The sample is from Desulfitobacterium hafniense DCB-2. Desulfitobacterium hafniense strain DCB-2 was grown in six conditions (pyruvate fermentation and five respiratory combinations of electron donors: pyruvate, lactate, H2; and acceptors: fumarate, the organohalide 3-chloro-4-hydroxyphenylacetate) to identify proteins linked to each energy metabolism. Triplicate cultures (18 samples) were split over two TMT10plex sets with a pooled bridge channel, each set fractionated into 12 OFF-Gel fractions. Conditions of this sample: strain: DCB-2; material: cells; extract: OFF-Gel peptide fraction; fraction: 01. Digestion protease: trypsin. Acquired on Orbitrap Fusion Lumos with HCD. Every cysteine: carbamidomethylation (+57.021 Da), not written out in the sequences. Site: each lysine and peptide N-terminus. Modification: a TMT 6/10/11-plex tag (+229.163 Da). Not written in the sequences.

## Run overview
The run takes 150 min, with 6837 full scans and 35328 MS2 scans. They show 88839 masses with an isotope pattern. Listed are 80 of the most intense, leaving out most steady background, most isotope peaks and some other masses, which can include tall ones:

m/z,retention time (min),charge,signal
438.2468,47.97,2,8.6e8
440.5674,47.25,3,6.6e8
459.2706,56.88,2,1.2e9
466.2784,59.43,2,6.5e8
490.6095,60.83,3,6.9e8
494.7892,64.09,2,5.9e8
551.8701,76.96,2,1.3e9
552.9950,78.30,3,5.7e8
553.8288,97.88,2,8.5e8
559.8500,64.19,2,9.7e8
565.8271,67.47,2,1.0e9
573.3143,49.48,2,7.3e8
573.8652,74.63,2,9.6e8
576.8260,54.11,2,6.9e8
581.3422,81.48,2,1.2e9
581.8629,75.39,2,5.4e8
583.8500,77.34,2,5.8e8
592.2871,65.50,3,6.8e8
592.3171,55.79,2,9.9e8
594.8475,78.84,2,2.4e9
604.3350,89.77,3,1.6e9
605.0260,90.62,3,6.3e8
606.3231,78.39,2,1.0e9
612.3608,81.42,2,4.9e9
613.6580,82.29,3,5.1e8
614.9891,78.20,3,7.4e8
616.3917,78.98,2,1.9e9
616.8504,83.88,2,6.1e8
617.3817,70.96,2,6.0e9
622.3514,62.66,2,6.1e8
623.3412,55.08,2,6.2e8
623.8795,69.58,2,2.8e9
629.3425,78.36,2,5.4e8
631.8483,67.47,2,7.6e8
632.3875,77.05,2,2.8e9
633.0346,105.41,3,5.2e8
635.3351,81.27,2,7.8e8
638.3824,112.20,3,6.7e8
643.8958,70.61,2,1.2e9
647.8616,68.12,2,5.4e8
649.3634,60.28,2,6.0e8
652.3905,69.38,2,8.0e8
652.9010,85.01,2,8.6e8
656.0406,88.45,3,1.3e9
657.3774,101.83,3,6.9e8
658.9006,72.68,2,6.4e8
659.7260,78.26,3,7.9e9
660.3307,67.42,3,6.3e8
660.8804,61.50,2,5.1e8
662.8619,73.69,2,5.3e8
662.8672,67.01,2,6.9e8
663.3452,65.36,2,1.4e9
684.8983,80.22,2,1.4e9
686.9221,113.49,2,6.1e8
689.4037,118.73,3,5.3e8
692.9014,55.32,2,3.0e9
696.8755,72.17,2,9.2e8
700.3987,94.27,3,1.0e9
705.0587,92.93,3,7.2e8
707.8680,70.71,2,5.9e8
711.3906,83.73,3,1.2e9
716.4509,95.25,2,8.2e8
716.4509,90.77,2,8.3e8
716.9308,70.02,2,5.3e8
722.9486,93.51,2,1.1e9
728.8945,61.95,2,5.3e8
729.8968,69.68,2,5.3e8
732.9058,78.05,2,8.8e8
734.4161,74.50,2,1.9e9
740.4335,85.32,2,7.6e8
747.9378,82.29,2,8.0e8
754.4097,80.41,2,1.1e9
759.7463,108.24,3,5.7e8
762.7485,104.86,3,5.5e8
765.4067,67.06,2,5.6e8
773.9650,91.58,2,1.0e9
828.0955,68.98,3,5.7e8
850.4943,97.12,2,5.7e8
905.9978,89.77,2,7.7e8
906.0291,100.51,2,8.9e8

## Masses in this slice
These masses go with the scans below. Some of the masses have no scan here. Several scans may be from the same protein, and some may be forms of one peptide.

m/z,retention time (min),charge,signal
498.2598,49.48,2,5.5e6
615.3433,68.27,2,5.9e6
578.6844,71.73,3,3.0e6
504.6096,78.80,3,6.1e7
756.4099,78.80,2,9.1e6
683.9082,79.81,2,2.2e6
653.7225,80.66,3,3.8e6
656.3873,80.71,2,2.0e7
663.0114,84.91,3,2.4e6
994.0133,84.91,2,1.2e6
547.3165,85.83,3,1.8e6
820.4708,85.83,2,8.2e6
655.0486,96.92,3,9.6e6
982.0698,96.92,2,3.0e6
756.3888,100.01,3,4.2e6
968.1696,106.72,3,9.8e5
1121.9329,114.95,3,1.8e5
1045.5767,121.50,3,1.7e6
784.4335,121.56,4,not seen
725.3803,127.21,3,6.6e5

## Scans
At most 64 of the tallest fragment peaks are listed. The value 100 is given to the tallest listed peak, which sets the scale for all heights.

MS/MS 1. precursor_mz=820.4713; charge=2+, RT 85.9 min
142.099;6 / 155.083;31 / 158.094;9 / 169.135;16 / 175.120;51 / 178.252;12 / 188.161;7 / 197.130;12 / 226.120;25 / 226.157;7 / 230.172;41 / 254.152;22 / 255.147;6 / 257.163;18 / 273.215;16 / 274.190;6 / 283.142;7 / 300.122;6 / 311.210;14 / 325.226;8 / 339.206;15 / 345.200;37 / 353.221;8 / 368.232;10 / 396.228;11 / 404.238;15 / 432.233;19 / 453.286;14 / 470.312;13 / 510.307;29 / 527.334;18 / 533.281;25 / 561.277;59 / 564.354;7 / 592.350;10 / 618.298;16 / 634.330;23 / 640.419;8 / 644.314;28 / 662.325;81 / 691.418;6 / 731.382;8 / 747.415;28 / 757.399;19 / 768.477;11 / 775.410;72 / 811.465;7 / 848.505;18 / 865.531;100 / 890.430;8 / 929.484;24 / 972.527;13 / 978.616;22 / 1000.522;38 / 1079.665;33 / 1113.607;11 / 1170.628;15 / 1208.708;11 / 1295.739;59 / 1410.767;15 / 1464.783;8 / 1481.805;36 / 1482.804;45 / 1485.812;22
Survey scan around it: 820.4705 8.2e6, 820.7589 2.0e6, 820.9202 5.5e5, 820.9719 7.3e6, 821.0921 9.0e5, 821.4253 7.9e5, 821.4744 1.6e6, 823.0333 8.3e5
Top candidate: DSETLPGAIGPVVR, probability 99%
Protein: tRNA-specific 2-thiouridylase MnmA (mnmA, Q24US9)
Peak labels: 155.083 [int. PG], 158.094 [y1-NH3], 169.135 [int. PV-CO], 175.120 [y1], 197.130 [int. PV], 226.120 [int. PGA], 230.172 [cleaved tag], 254.152 [int. GPV], 257.163 [y2-NH3], 274.190 [y2], 339.206 [int. LPGA], 345.200 [b1], 353.221 [int. GPVV], 396.228 [int. PGAIG], 404.238 [a2], 432.233 [b2], 453.286 [y4-NH3], 470.312 [y4], 510.307 [y5-NH3], 527.334 [y5], 533.281 [a3], 561.277 [b3], 634.330 [a4], 640.419 [y6], 644.314 [b4-H2O], 662.325 [b4], 747.415 [a5], 757.399 [b5-H2O], 768.477 [y8], 775.410 [b5], 811.465 [prec-H2O++], 848.505 [y9-NH3], 865.531 [y9], 929.484 [b7], 972.527 [a8], 978.616 [y10], 1000.522 [b8], 1079.665 [y11], 1113.607 [b9], 1170.628 [b10], 1208.708 [y12], 1295.739 [y13]

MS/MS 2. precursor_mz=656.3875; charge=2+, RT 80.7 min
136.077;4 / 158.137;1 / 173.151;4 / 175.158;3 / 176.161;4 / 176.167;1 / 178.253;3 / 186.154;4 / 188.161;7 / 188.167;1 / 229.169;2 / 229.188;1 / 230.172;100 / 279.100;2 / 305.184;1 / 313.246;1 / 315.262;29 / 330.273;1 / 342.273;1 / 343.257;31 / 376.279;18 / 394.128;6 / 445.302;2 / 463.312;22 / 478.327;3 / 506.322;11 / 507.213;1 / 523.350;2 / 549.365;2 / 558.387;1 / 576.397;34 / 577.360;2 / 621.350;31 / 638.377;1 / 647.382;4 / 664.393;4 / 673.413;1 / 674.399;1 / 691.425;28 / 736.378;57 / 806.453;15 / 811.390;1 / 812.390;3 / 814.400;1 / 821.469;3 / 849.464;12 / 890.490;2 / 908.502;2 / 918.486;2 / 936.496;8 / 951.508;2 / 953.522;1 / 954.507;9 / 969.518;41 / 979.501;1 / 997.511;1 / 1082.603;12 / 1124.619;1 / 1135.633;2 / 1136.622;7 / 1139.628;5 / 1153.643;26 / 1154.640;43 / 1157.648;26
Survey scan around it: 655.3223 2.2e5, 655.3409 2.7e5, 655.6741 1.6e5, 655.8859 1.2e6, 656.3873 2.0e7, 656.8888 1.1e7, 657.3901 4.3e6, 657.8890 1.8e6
Top candidate: IYDDLSK, probability 99%
Protein: Methyltransferase FkbM family (Dhaf_4179, B8FTU5)
Peak labels: 136.077 [Y immonium], 230.172 [cleaved tag], 279.100 [int. YD], 315.262 [a1], 343.257 [b1], 376.279 [y1], 394.128 [int. YDD], 445.302 [y2-H2O], 463.312 [y2], 478.327 [a2], 506.322 [b2], 507.213 [int. YDDL], 558.387 [y3-H2O], 576.397 [y3], 621.350 [b3], 647.382 [prec-H2O++], 673.413 [y4-H2O], 674.399 [y4-NH3], 691.425 [y4], 736.378 [b4], 806.453 [y5], 821.469 [a5], 849.464 [b5], 908.502 [a6], 918.486 [b6-H2O], 936.496 [b6], 951.508 [y6-H2O], 969.518 [y6]

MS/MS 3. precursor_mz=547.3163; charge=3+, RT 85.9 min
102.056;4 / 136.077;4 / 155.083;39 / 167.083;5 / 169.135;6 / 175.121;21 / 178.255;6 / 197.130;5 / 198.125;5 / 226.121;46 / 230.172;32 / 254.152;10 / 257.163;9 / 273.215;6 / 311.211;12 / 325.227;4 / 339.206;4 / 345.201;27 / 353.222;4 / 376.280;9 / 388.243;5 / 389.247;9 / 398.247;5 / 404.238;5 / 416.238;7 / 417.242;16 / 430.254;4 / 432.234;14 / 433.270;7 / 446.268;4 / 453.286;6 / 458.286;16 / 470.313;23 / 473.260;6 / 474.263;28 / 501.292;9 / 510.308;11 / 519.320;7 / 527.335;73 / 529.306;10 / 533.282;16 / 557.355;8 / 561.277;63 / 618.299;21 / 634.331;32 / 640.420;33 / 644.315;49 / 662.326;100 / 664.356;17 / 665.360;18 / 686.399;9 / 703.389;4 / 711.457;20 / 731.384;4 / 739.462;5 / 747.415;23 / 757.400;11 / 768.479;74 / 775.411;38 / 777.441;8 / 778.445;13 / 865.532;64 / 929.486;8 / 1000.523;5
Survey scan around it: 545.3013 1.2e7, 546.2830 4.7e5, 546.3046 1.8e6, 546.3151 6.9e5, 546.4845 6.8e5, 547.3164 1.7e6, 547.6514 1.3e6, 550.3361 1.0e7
The same neutral mass as scan 1, at another charge and at about the same time. Shared peaks include that scan's b7, b8, y1, y4, y5, y6, y8 and y9.
Top candidate: DSETLPGAIGPVVR, probability 99%
Protein: tRNA-specific 2-thiouridylase MnmA (mnmA, Q24US9)
Peak labels: 102.056 [E immonium], 155.083 [int. PG], 169.135 [int. PV-CO], 175.121 [y1], 197.130 [int. PV], 226.121 [int. PGA], 230.172 [cleaved tag], 254.152 [int. GPV], 257.163 [y2-NH3], 339.206 [int. LPGA], 345.201 [b1], 353.222 [int. GPVV], 404.238 [a2], 432.234 [b2], 433.270 [y9++], 453.286 [y4-NH3], 470.313 [y4], 510.308 [y5-NH3], 527.335 [y5], 533.282 [a3], 561.277 [b3], 634.331 [a4], 640.420 [y6], 644.315 [b4-H2O], 662.326 [b4], 711.457 [y7], 747.415 [a5], 757.400 [b5-H2O], 768.479 [y8], 775.411 [b5], 865.532 [y9], 929.486 [b7], 1000.523 [b8]

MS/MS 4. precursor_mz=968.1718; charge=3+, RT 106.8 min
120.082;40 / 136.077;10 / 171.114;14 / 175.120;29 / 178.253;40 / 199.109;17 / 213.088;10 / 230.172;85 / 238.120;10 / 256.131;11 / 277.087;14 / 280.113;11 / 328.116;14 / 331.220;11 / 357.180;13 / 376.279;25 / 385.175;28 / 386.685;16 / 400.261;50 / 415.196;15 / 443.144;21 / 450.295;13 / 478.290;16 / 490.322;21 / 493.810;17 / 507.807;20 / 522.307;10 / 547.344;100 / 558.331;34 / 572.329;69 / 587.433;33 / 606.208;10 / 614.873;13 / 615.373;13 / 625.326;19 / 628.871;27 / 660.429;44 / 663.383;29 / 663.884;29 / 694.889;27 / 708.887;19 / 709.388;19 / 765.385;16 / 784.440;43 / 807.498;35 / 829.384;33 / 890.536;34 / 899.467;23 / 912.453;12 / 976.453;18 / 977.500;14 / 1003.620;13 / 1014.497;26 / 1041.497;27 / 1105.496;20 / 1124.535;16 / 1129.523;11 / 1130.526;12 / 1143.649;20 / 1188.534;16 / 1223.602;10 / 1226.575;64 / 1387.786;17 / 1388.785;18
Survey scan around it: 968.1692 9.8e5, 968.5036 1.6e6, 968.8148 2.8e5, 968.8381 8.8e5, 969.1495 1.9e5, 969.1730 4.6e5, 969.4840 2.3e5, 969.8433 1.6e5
Top candidate: KPDSQEICFIPDDDYVSFIR, probability 99%
Protein: tRNA-specific 2-thiouridylase MnmA (mnmA, Q24US9)
Peak labels: 120.082 [F immonium], 136.077 [Y immonium], 175.120 [y1], 230.172 [cleaved tag], 328.116 [int. PDD], 400.261 [b3++], 443.144 [int. PDDD], 507.807 [b5++], 522.307 [y4], 572.329 [b6++], 587.433 [b1], 606.208 [int. PDDDY], 628.871 [b7++], 708.887 [b8++], 709.388 [b8++ isotope], 784.440 [y6], 899.467 [y7], 1014.497 [y8], 1129.523 [y9], 1130.526 [y9 isotope], 1143.649 [b6], 1226.575 [y10]

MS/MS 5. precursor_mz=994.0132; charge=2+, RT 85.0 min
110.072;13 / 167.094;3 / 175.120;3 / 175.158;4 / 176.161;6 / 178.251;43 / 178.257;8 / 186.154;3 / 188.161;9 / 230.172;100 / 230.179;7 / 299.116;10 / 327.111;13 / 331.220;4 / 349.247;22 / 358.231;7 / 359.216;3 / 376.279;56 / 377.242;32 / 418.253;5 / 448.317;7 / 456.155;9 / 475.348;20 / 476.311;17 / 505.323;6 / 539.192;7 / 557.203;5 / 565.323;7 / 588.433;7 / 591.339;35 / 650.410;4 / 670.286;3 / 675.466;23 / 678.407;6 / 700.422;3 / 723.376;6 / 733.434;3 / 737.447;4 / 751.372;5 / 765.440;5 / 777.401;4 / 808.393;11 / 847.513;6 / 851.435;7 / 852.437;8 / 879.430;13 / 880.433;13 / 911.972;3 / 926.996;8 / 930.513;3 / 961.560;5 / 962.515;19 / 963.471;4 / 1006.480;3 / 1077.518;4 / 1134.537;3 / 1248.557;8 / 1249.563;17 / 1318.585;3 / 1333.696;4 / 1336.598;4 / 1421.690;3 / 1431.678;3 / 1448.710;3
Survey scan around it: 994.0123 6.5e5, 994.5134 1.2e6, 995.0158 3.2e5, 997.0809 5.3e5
Top candidate: FVDCGAM(+15.99)NGDSLVK, probability 99%
Protein: Methyltransferase FkbM family (Dhaf_4179, B8FTU5)
Peak labels: 230.172 [cleaved tag], 349.247 [a1], 376.279 [y1], 377.242 [b1], 448.317 [a2], 475.348 [y2], 476.311 [b2], 588.433 [y3], 591.339 [b3], 675.466 [y4], 723.376 [a4], 751.372 [b4], 808.393 [b5], 847.513 [y6], 851.435 [a6], 879.430 [b6], 880.433 [b6 isotope], 961.560 [y7], 1248.557 [b10-CH4SO]

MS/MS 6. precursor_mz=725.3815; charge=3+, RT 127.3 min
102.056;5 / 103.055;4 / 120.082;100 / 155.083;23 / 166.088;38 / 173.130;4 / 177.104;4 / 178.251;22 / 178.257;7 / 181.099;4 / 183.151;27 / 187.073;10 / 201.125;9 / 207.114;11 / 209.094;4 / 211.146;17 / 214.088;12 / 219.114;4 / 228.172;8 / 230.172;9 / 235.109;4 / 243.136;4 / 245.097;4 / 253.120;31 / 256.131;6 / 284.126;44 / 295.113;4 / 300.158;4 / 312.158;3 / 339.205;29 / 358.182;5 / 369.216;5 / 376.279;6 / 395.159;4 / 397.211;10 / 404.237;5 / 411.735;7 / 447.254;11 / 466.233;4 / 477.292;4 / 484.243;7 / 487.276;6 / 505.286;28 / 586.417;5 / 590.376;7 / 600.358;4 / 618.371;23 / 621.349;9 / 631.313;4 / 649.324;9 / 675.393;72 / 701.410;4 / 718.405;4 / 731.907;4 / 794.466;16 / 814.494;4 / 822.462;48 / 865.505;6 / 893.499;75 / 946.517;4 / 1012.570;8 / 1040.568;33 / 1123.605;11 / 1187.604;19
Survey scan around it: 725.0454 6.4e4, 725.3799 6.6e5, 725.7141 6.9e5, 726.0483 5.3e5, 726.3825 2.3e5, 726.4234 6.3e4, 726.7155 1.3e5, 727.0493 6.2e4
Top candidate: SSTIGFAFM(+15.99)PLQPGELSF, probability 99%
Protein: S-layer domain protein (Dhaf_0491, B8FU09)
Peak labels: 102.056 [E immonium], 120.082 [F immonium], 155.083 [int. PG], 166.088 [y1], 173.130 [int. LS-CO], 183.151 [int. PL-CO], 187.073 [int. GE], 201.125 [int. LS], 211.146 [int. PL], 219.114 [int. FA], 230.172 [cleaved tag], 235.109 [y2-H2O], 243.136 [int. EL], 245.097 [int. M(+15.99)P], 253.120 [y2], 284.126 [int. PGE], 295.113 [int. FM(+15.99)], 300.158 [int. GEL], 339.205 [int. PLQ], 358.182 [int. M(+15.99)PL], 397.211 [int. PGEL], 404.237 [b2], 477.292 [a3], 484.243 [int. PGELS], 487.276 [b3-H2O], 505.286 [b3], 590.376 [a4], 600.358 [b4-H2O], 618.371 [b4], 631.313 [y6-H2O], 649.324 [y6], 675.393 [b5], 794.466 [a6], 822.462 [b6], 865.505 [a7], 893.499 [b7], 1012.570 [a8], 1040.568 [b8], 1123.605 [b9-CH4SO], 1187.604 [b9]

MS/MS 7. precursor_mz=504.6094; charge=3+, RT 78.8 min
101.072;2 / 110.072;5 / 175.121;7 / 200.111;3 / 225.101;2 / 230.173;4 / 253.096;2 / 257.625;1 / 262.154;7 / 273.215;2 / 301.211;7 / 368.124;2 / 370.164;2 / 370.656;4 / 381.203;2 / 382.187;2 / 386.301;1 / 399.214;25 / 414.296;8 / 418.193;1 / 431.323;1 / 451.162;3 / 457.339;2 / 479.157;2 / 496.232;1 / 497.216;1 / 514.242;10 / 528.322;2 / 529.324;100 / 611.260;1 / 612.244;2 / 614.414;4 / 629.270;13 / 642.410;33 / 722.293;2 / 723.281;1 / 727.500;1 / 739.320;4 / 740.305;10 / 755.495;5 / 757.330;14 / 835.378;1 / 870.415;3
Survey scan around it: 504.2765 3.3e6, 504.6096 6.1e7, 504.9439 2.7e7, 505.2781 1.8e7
Top candidate: ALDLLQDDHSR, probability 99%
Protein: Methyltransferase FkbM family (Dhaf_4179, B8FTU5)
Peak labels: 101.072 [Q immonium], 110.072 [H immonium], 175.121 [y1], 200.111 [y3++], 225.101 [int. HS], 230.173 [cleaved tag], 253.096 [int. DH], 257.625 [y4++], 262.154 [y2], 273.215 [a1], 301.211 [b1], 368.124 [int. DDH], 370.164 [y6-H2O++], 370.656 [y6-NH3++], 381.203 [y3-H2O], 382.187 [y3-NH3], 386.301 [a2], 399.214 [y3], 414.296 [b2], 496.232 [y4-H2O], 497.216 [y4-NH3], 514.242 [y4], 529.324 [b3], 611.260 [y5-H2O], 612.244 [y5-NH3], 614.414 [a4], 629.270 [y5], 642.410 [b4], 727.500 [a5], 739.320 [y6-H2O], 740.305 [y6-NH3], 755.495 [b5], 757.330 [y6], 870.415 [y7]

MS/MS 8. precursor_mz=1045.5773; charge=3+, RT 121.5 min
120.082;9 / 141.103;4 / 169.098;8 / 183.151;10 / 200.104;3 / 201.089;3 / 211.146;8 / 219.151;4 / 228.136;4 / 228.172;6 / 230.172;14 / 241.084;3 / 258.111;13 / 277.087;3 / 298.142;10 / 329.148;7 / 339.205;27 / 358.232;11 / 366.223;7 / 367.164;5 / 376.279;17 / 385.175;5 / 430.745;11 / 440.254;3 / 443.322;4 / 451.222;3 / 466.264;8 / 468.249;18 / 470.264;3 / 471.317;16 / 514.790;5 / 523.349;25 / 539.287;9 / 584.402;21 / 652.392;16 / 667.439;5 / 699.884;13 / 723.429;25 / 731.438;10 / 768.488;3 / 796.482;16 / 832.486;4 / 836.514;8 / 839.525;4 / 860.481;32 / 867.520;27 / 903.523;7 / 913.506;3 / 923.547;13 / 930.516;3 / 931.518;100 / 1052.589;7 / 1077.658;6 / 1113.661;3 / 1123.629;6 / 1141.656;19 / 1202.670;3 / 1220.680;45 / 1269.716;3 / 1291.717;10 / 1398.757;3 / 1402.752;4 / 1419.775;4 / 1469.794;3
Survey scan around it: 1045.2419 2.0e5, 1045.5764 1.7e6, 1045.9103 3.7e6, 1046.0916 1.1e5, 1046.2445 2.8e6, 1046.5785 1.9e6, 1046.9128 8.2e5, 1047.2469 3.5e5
Top candidate: QILM(+15.99)EAPLQEAFVQAPAESLAEFK, probability 99%
Protein: Transport permease protein (Dhaf_3239, B8G1K5)
Peak labels: 120.082 [F immonium], 141.103 [int. AP-CO], 169.098 [int. AP], 183.151 [int. PL-CO], 200.104 [int. QA], 201.089 [int. EA], 211.146 [int. PL], 228.136 [int. VQ], 230.172 [cleaved tag], 258.111 [int. QE], 277.087 [int. M(+15.99)E], 298.142 [int. EAP], 329.148 [int. QEA], 339.205 [int. PLQ], 358.232 [b1], 376.279 [y1], 385.175 [int. PAES], 443.322 [a2], 468.249 [int. PLQE], 471.317 [b2], 523.349 [y2], 539.287 [int. PLQEA], 584.402 [b3], 652.392 [y3], 667.439 [b4-CH4SO], 723.429 [y4], 731.438 [b4], 796.482 [b5-CH4SO], 832.486 [a5], 836.514 [y5], 860.481 [b5], 867.520 [b6-CH4SO], 903.523 [a6], 913.506 [b6-H2O], 923.547 [y6], 931.518 [b6], 1052.589 [y7], 1077.658 [b8-CH4SO], 1113.661 [a8], 1123.629 [y8], 1141.656 [b8], 1202.670 [y9-H2O], 1220.680 [y9], 1269.716 [b9], 1291.717 [y10], 1398.757 [b10], 1402.752 [y11-NH3], 1419.775 [y11], 1469.794 [b11]

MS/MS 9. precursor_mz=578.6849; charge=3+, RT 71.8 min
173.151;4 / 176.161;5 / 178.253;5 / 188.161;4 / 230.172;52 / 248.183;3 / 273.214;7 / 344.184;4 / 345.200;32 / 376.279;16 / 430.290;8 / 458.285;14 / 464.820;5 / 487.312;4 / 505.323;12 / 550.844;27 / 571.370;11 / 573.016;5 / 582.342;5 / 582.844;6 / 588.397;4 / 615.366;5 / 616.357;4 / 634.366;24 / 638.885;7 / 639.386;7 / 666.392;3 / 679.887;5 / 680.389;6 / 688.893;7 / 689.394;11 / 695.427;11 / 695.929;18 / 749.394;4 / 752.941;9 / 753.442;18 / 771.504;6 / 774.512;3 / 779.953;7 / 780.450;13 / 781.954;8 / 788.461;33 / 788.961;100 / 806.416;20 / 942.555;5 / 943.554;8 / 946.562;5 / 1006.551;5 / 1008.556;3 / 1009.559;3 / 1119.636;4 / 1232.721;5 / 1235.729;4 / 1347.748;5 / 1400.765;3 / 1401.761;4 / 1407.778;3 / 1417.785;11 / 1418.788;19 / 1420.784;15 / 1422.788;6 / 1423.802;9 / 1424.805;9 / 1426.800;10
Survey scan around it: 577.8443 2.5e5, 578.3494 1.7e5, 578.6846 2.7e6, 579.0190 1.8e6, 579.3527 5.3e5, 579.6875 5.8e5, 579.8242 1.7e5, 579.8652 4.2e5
Top candidate: DILKGDEEK, probability 99%
Protein: S-layer domain protein (Dhaf_0491, B8FU09)
Peak labels: 230.172 [cleaved tag], 345.200 [b1], 376.279 [y1], 430.290 [a2], 458.285 [b2], 464.820 [b4++], 487.312 [y2-H2O], 505.323 [y2], 550.844 [b6++], 571.370 [b3], 582.342 [y6++], 582.844 [y6++ isotope], 615.366 [b7++], 616.357 [y3-H2O], 634.366 [y3], 638.885 [y7++], 639.386 [y7++ isotope], 679.887 [b8++], 680.389 [b8++ isotope], 695.427 [y8++], 695.929 [y8++ isotope], 749.394 [y4], 806.416 [y5]

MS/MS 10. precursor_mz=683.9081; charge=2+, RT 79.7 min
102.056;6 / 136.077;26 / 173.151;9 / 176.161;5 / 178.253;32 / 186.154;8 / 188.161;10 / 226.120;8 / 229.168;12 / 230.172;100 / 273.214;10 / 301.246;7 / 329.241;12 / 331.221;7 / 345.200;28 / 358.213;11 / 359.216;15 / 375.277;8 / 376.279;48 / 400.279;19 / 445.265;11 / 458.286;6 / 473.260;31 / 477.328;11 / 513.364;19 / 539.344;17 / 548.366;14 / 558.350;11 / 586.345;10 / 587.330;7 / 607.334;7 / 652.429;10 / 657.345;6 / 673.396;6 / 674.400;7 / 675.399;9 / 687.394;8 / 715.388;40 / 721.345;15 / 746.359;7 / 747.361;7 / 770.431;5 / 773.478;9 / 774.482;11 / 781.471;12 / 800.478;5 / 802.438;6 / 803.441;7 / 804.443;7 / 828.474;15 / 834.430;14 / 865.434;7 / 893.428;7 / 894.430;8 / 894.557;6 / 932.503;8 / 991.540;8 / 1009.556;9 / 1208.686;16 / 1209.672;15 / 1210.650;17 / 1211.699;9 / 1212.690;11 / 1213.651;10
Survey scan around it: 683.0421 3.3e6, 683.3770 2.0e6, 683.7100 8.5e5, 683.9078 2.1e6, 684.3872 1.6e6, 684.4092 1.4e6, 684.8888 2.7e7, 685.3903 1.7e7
Top candidate: DQIEIYK, probability 99%
Protein: Prokaryotic membrane lipoprotein lipid attachment site profile (Dhaf_3567, B8FQC4)
Peak labels: 102.056 [E immonium], 136.077 [Y immonium], 230.172 [cleaved tag], 345.200 [b1], 376.279 [y1], 445.265 [a2], 473.260 [b2], 539.344 [y2], 558.350 [a3], 586.345 [b3], 652.429 [y3], 675.399 [prec-NH3++], 687.394 [a4], 715.388 [b4], 781.471 [y4], 800.478 [a5], 828.474 [b5], 894.557 [y5], 991.540 [b6]

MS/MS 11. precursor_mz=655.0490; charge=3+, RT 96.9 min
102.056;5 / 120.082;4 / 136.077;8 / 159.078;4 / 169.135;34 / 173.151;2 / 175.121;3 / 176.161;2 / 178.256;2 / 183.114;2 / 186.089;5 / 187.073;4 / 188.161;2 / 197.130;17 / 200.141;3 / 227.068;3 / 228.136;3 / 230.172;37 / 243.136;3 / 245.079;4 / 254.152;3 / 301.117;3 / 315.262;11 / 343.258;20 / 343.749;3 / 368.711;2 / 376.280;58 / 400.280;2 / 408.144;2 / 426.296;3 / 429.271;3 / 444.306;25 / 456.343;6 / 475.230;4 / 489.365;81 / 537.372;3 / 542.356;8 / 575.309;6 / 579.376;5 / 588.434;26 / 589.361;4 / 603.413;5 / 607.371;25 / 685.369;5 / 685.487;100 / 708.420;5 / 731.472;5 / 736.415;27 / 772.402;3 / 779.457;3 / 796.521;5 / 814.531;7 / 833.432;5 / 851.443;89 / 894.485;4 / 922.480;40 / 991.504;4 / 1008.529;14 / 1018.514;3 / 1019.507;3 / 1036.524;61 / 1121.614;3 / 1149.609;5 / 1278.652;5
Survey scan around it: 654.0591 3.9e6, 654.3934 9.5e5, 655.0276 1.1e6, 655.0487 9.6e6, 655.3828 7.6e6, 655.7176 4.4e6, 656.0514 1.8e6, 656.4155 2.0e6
Top candidate: ITYEDANLEPVIK, probability 99%
Protein: S-layer domain protein (Dhaf_0491, B8FU09)
Peak labels: 102.056 [E immonium], 136.077 [Y immonium], 159.078 [int. DA-CO], 169.135 [int. PV-CO], 186.089 [int. AN], 187.073 [int. DA], 197.130 [int. PV], 200.141 [int. NL-CO], 227.068 [int. ED-H2O], 228.136 [int. NL], 230.172 [cleaved tag], 243.136 [int. LE], 245.079 [int. ED], 301.117 [int. DAN], 315.262 [a1], 343.258 [b1], 376.280 [y1], 408.144 [int. YED], 426.296 [b2-H2O], 444.306 [b2], 489.365 [y2], 579.376 [a3], 588.434 [y3], 589.361 [b3-H2O], 607.371 [b3], 685.487 [y4], 708.420 [a4], 736.415 [b4], 796.521 [y5-H2O], 814.531 [y5], 833.432 [b5-H2O], 851.443 [b5], 894.485 [a6], 922.480 [b6], 1008.529 [a7], 1018.514 [b7-H2O], 1019.507 [b7-NH3], 1036.524 [b7], 1121.614 [a8], 1149.609 [b8], 1278.652 [b9]

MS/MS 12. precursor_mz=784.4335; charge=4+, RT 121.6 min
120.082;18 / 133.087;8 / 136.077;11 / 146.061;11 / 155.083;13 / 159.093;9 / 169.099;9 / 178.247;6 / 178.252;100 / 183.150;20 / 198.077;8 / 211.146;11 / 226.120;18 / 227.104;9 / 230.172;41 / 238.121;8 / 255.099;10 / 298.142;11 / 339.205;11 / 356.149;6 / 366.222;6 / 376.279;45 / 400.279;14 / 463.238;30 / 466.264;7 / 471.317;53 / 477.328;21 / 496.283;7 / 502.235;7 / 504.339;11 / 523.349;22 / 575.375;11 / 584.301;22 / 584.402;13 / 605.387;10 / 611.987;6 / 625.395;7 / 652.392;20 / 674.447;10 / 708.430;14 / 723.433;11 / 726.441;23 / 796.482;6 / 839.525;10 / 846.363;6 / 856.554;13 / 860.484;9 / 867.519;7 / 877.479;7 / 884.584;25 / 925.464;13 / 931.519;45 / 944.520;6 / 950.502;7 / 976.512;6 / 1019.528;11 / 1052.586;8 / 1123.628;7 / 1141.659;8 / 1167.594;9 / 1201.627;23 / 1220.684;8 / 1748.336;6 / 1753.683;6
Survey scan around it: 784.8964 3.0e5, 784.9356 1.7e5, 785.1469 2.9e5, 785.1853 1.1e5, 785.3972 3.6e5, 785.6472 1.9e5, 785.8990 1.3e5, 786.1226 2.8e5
Same neutral mass as scan 8, at another charge and at about the same time. Shared peaks include scan 8's b8, y1, y2, y3, y4, y7, y8 and y9.
Top candidate: QILM(+15.99)EAPLQEAFVQAPAESLAEFK, probability 99%
Protein: Transport permease protein (Dhaf_3239, B8G1K5)
Peak labels: 120.082 [F immonium], 230.172 [cleaved tag], 298.142 [int. EAP], 339.205 [int. PLQ], 376.279 [y1], 471.317 [b2], 523.349 [y2], 584.402 [b3], 652.392 [y3], 723.433 [y4], 796.482 [b5-CH4SO], 860.484 [b5], 867.519 [b6-CH4SO], 931.519 [b6], 1052.586 [y7], 1123.628 [y8], 1141.659 [b8], 1220.684 [y9]

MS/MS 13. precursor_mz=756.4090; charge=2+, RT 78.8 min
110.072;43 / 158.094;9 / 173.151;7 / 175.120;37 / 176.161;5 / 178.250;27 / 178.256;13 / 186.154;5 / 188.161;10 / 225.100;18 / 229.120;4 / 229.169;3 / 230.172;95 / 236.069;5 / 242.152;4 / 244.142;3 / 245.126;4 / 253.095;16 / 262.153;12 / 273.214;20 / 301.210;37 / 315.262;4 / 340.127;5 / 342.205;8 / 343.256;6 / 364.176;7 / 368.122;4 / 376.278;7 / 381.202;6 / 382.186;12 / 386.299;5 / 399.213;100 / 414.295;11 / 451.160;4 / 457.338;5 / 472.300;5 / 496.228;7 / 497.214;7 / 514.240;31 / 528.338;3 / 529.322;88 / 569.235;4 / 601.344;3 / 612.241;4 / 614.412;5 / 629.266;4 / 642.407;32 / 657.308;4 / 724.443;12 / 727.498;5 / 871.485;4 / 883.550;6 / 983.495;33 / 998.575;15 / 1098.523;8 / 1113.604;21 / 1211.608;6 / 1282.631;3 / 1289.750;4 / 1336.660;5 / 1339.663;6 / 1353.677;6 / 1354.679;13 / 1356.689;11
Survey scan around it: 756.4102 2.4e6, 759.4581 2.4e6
The same neutral mass as scan 7, at another charge and at about the same time. The peaks in common include scan 7's b2, b3, b4, y1, y2, y3, y4 and y5.
Top candidate: ALDLLQDDHSR, probability 99%
Protein: Methyltransferase FkbM family (Dhaf_4179, B8FTU5)
Peak labels: 110.072 [H immonium], 158.094 [y1-NH3], 175.120 [y1], 225.100 [int. HS], 229.120 [int. LD], 230.172 [cleaved tag], 242.152 [int. LQ], 244.142 [y2-H2O], 245.126 [y2-NH3], 253.095 [int. DH], 262.153 [y2], 273.214 [a1], 301.210 [b1], 340.127 [int. DHS], 342.205 [int. LDL], 368.122 [int. DDH], 381.202 [y3-H2O], 382.186 [y3-NH3], 386.299 [a2], 399.213 [y3], 414.295 [b2], 496.228 [y4-H2O], 497.214 [y4-NH3], 514.240 [y4], 529.322 [b3], 612.241 [y5-NH3], 614.412 [a4], 629.266 [y5], 642.407 [b4], 883.550 [b6], 983.495 [y8], 998.575 [b7], 1098.523 [y9], 1113.604 [b8], 1211.608 [y10]

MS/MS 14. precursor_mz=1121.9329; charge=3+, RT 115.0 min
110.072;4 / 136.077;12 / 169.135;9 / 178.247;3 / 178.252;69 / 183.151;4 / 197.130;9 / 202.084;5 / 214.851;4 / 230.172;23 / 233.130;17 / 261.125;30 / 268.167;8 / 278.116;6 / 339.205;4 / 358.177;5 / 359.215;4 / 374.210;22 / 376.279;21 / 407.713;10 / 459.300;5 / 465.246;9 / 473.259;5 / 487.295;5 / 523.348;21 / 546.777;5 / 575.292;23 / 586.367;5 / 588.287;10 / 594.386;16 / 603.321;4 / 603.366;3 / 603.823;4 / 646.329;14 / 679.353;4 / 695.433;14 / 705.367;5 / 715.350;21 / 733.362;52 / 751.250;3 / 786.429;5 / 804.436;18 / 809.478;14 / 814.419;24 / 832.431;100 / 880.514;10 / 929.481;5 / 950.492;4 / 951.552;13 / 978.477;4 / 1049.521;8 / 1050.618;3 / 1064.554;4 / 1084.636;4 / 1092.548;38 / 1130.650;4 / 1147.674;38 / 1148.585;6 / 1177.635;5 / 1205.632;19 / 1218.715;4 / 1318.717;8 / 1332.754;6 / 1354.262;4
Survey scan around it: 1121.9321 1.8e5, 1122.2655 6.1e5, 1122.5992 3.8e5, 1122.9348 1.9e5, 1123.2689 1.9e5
Top candidate: ETDASVPYLIVSNYSYGGAPVAANTAFK, probability 99%
Protein: S-layer domain protein (Dhaf_0491, B8FU09)
Peak labels: 136.077 [Y immonium], 169.135 [int. VP-CO], 197.130 [int. VP], 202.084 [int. SN], 230.172 [cleaved tag], 233.130 [int. PY-CO], 261.125 [int. PY], 268.167 [int. APV], 278.116 [int. NY], 339.205 [int. APVA], 358.177 [int. AANT], 359.215 [b1], 374.210 [int. PYL], 376.279 [y1], 487.295 [int. PYLI], 523.348 [y2], 575.292 [b3], 586.367 [int. PYLIV], 594.386 [y3], 646.329 [b4], 695.433 [y4], 705.367 [a5], 715.350 [b5-H2O], 733.362 [b5], 804.436 [a6], 809.478 [y5], 814.419 [b6-H2O], 832.431 [b6], 880.514 [y6], 929.481 [b7], 951.552 [y7], 1050.618 [y8], 1064.554 [a8], 1092.548 [b8], 1130.650 [y9-NH3], 1147.674 [y9], 1177.635 [a9], 1205.632 [b9], 1218.715 [y10], 1318.717 [b10], 1332.754 [y12]

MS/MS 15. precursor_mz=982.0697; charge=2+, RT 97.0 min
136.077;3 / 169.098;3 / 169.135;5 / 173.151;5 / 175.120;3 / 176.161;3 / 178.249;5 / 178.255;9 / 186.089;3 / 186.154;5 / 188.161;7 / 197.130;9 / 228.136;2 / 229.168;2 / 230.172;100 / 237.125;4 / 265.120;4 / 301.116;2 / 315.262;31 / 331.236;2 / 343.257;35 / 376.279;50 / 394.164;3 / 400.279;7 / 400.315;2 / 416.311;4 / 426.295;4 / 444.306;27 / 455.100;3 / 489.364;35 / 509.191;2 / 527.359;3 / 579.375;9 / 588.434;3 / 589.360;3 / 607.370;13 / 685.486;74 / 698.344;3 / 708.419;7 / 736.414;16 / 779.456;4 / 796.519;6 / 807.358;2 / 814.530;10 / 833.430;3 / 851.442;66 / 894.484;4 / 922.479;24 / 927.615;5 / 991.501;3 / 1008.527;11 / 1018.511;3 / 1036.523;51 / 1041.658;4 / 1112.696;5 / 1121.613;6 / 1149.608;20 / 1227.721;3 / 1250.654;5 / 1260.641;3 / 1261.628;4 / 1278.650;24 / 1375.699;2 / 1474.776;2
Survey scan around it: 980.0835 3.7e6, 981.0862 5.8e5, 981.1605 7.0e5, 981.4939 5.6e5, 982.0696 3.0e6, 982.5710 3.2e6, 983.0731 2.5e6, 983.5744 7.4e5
Same neutral mass as scan 11, at another charge and at about the same time. The peaks in common include that scan's b7, b8, b9, y1, y2, y3, y4 and y5.
Top candidate: ITYEDANLEPVIK, probability 99%
Protein: S-layer domain protein (Dhaf_0491, B8FU09)
Peak labels: 136.077 [Y immonium], 169.135 [int. PV-CO], 186.089 [int. AN], 197.130 [int. PV], 228.136 [int. NL], 230.172 [cleaved tag], 237.125 [int. TY-CO], 265.120 [int. TY], 301.116 [int. DAN], 315.262 [a1], 343.257 [b1], 376.279 [y1], 394.164 [int. TYE], 416.311 [a2], 426.295 [b2-H2O], 444.306 [b2], 489.364 [y2], 509.191 [int. TYED], 579.375 [a3], 588.434 [y3], 589.360 [b3-H2O], 607.370 [b3], 685.486 [y4], 708.419 [a4], 736.414 [b4], 796.519 [y5-H2O], 814.530 [y5], 833.430 [b5-H2O], 851.442 [b5], 894.484 [a6], 922.479 [b6], 927.615 [y6], 1008.527 [a7], 1018.511 [b7-H2O], 1036.523 [b7], 1041.658 [y7], 1112.696 [y8], 1121.613 [a8], 1149.608 [b8], 1227.721 [y9], 1250.654 [a9], 1260.641 [b9-H2O], 1261.628 [b9-NH3], 1278.650 [b9], 1375.699 [b10], 1474.776 [b11]

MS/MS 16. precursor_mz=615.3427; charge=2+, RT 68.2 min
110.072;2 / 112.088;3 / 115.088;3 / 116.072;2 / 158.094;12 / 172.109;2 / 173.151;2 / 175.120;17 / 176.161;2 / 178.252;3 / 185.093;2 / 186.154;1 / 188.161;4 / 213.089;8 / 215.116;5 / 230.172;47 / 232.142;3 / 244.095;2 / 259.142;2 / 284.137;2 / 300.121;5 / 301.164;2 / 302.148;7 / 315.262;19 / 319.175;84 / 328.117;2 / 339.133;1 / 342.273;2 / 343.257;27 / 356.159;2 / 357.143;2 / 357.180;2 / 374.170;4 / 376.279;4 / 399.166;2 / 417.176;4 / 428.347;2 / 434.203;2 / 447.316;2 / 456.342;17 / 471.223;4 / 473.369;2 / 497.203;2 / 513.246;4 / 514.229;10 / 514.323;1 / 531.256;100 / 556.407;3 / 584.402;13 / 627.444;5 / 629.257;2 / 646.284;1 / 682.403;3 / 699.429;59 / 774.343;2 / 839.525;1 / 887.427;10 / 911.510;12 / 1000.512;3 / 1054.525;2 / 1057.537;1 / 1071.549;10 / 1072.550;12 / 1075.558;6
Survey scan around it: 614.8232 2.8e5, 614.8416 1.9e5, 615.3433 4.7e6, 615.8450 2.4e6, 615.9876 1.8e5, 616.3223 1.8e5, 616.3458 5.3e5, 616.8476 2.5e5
Top candidate: ILQDPDSGR, probability 99%
Protein: a variant or close relative of tRNA-specific 2-thiouridylase MnmA (mnmA, Q24US9)
Peak labels: 112.088 [R-NH3 immonium], 158.094 [y1-NH3], 175.120 [y1], 185.093 [int. DP-CO], 213.089 [int. DP], 215.116 [y2-NH3], 230.172 [cleaved tag], 232.142 [y2], 244.095 [int. QD], 300.121 [int. PDS], 301.164 [y3-H2O], 302.148 [y3-NH3], 315.262 [a1], 319.175 [y3], 328.117 [int. DPD], 343.257 [b1], 357.143 [int. PDSG], 357.180 [int. LQD], 417.176 [y4-NH3], 428.347 [a2], 434.203 [y4], 456.342 [b2], 513.246 [y5-H2O], 514.229 [y5-NH3], 531.256 [y5], 556.407 [a3], 584.402 [b3], 629.257 [y6-NH3], 646.284 [y6], 682.403 [b4-NH3], 699.429 [b4], 774.343 [y7], 887.427 [y8], 911.510 [b6]

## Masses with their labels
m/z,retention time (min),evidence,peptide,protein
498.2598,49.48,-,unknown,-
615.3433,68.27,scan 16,ILQDPDSGR,a variant or close relative of mnmA
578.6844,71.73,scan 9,DILKGDEEK,S-layer domain protein (B8FU09)
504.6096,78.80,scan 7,ALDLLQDDHSR,Methyltransferase FkbM family (B8FTU5)
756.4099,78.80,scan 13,ALDLLQDDHSR,Methyltransferase FkbM family (B8FTU5)
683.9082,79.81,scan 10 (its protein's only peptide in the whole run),DQIEIYK,Prokaryotic membrane lipoprotein lipid attachment site profile (B8FQC4) (rests on one peptide)
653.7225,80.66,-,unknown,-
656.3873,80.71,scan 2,IYDDLSK,Methyltransferase FkbM family (B8FTU5)
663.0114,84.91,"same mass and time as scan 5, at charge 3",FVDCGAM(+15.99)NGDSLVK,Methyltransferase FkbM family (B8FTU5)
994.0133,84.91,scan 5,FVDCGAM(+15.99)NGDSLVK,Methyltransferase FkbM family (B8FTU5)
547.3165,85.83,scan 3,DSETLPGAIGPVVR,mnmA
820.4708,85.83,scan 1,DSETLPGAIGPVVR,mnmA
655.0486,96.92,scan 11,ITYEDANLEPVIK,S-layer domain protein (B8FU09)
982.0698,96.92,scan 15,ITYEDANLEPVIK,S-layer domain protein (B8FU09)
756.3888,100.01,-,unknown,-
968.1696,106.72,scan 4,KPDSQEICFIPDDDYVSFIR,mnmA
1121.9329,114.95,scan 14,ETDASVPYLIVSNYSYGGAPVAANTAFK,S-layer domain protein (B8FU09)
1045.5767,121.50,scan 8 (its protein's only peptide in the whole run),QILM(+15.99)EAPLQEAFVQAPAESLAEFK,Transport permease protein (B8G1K5) (rests on one peptide)
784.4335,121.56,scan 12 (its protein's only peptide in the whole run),QILM(+15.99)EAPLQEAFVQAPAESLAEFK,Transport permease protein (B8G1K5) (rests on one peptide)
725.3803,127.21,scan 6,SSTIGFAFM(+15.99)PLQPGELSF,S-layer domain protein (B8FU09)

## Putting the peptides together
- Scans 1, 3, 4 and 16: 3 peptides of tRNA-specific 2-thiouridylase MnmA (mnmA, Q24US9) or of its close relatives.
- Scans 2, 5, 7 and 13: 3 peptides of Methyltransferase FkbM family (Dhaf_4179, B8FTU5). These scans cover residues 159-169, 210-223 and 242-248 of its 397 residues.
- Scans 6, 9, 11, 14 and 15: 4 peptides of S-layer domain protein (Dhaf_0491, B8FU09). These scans cover residues 424-432, 530-557, 724-741 and 745-757 of its 857 residues.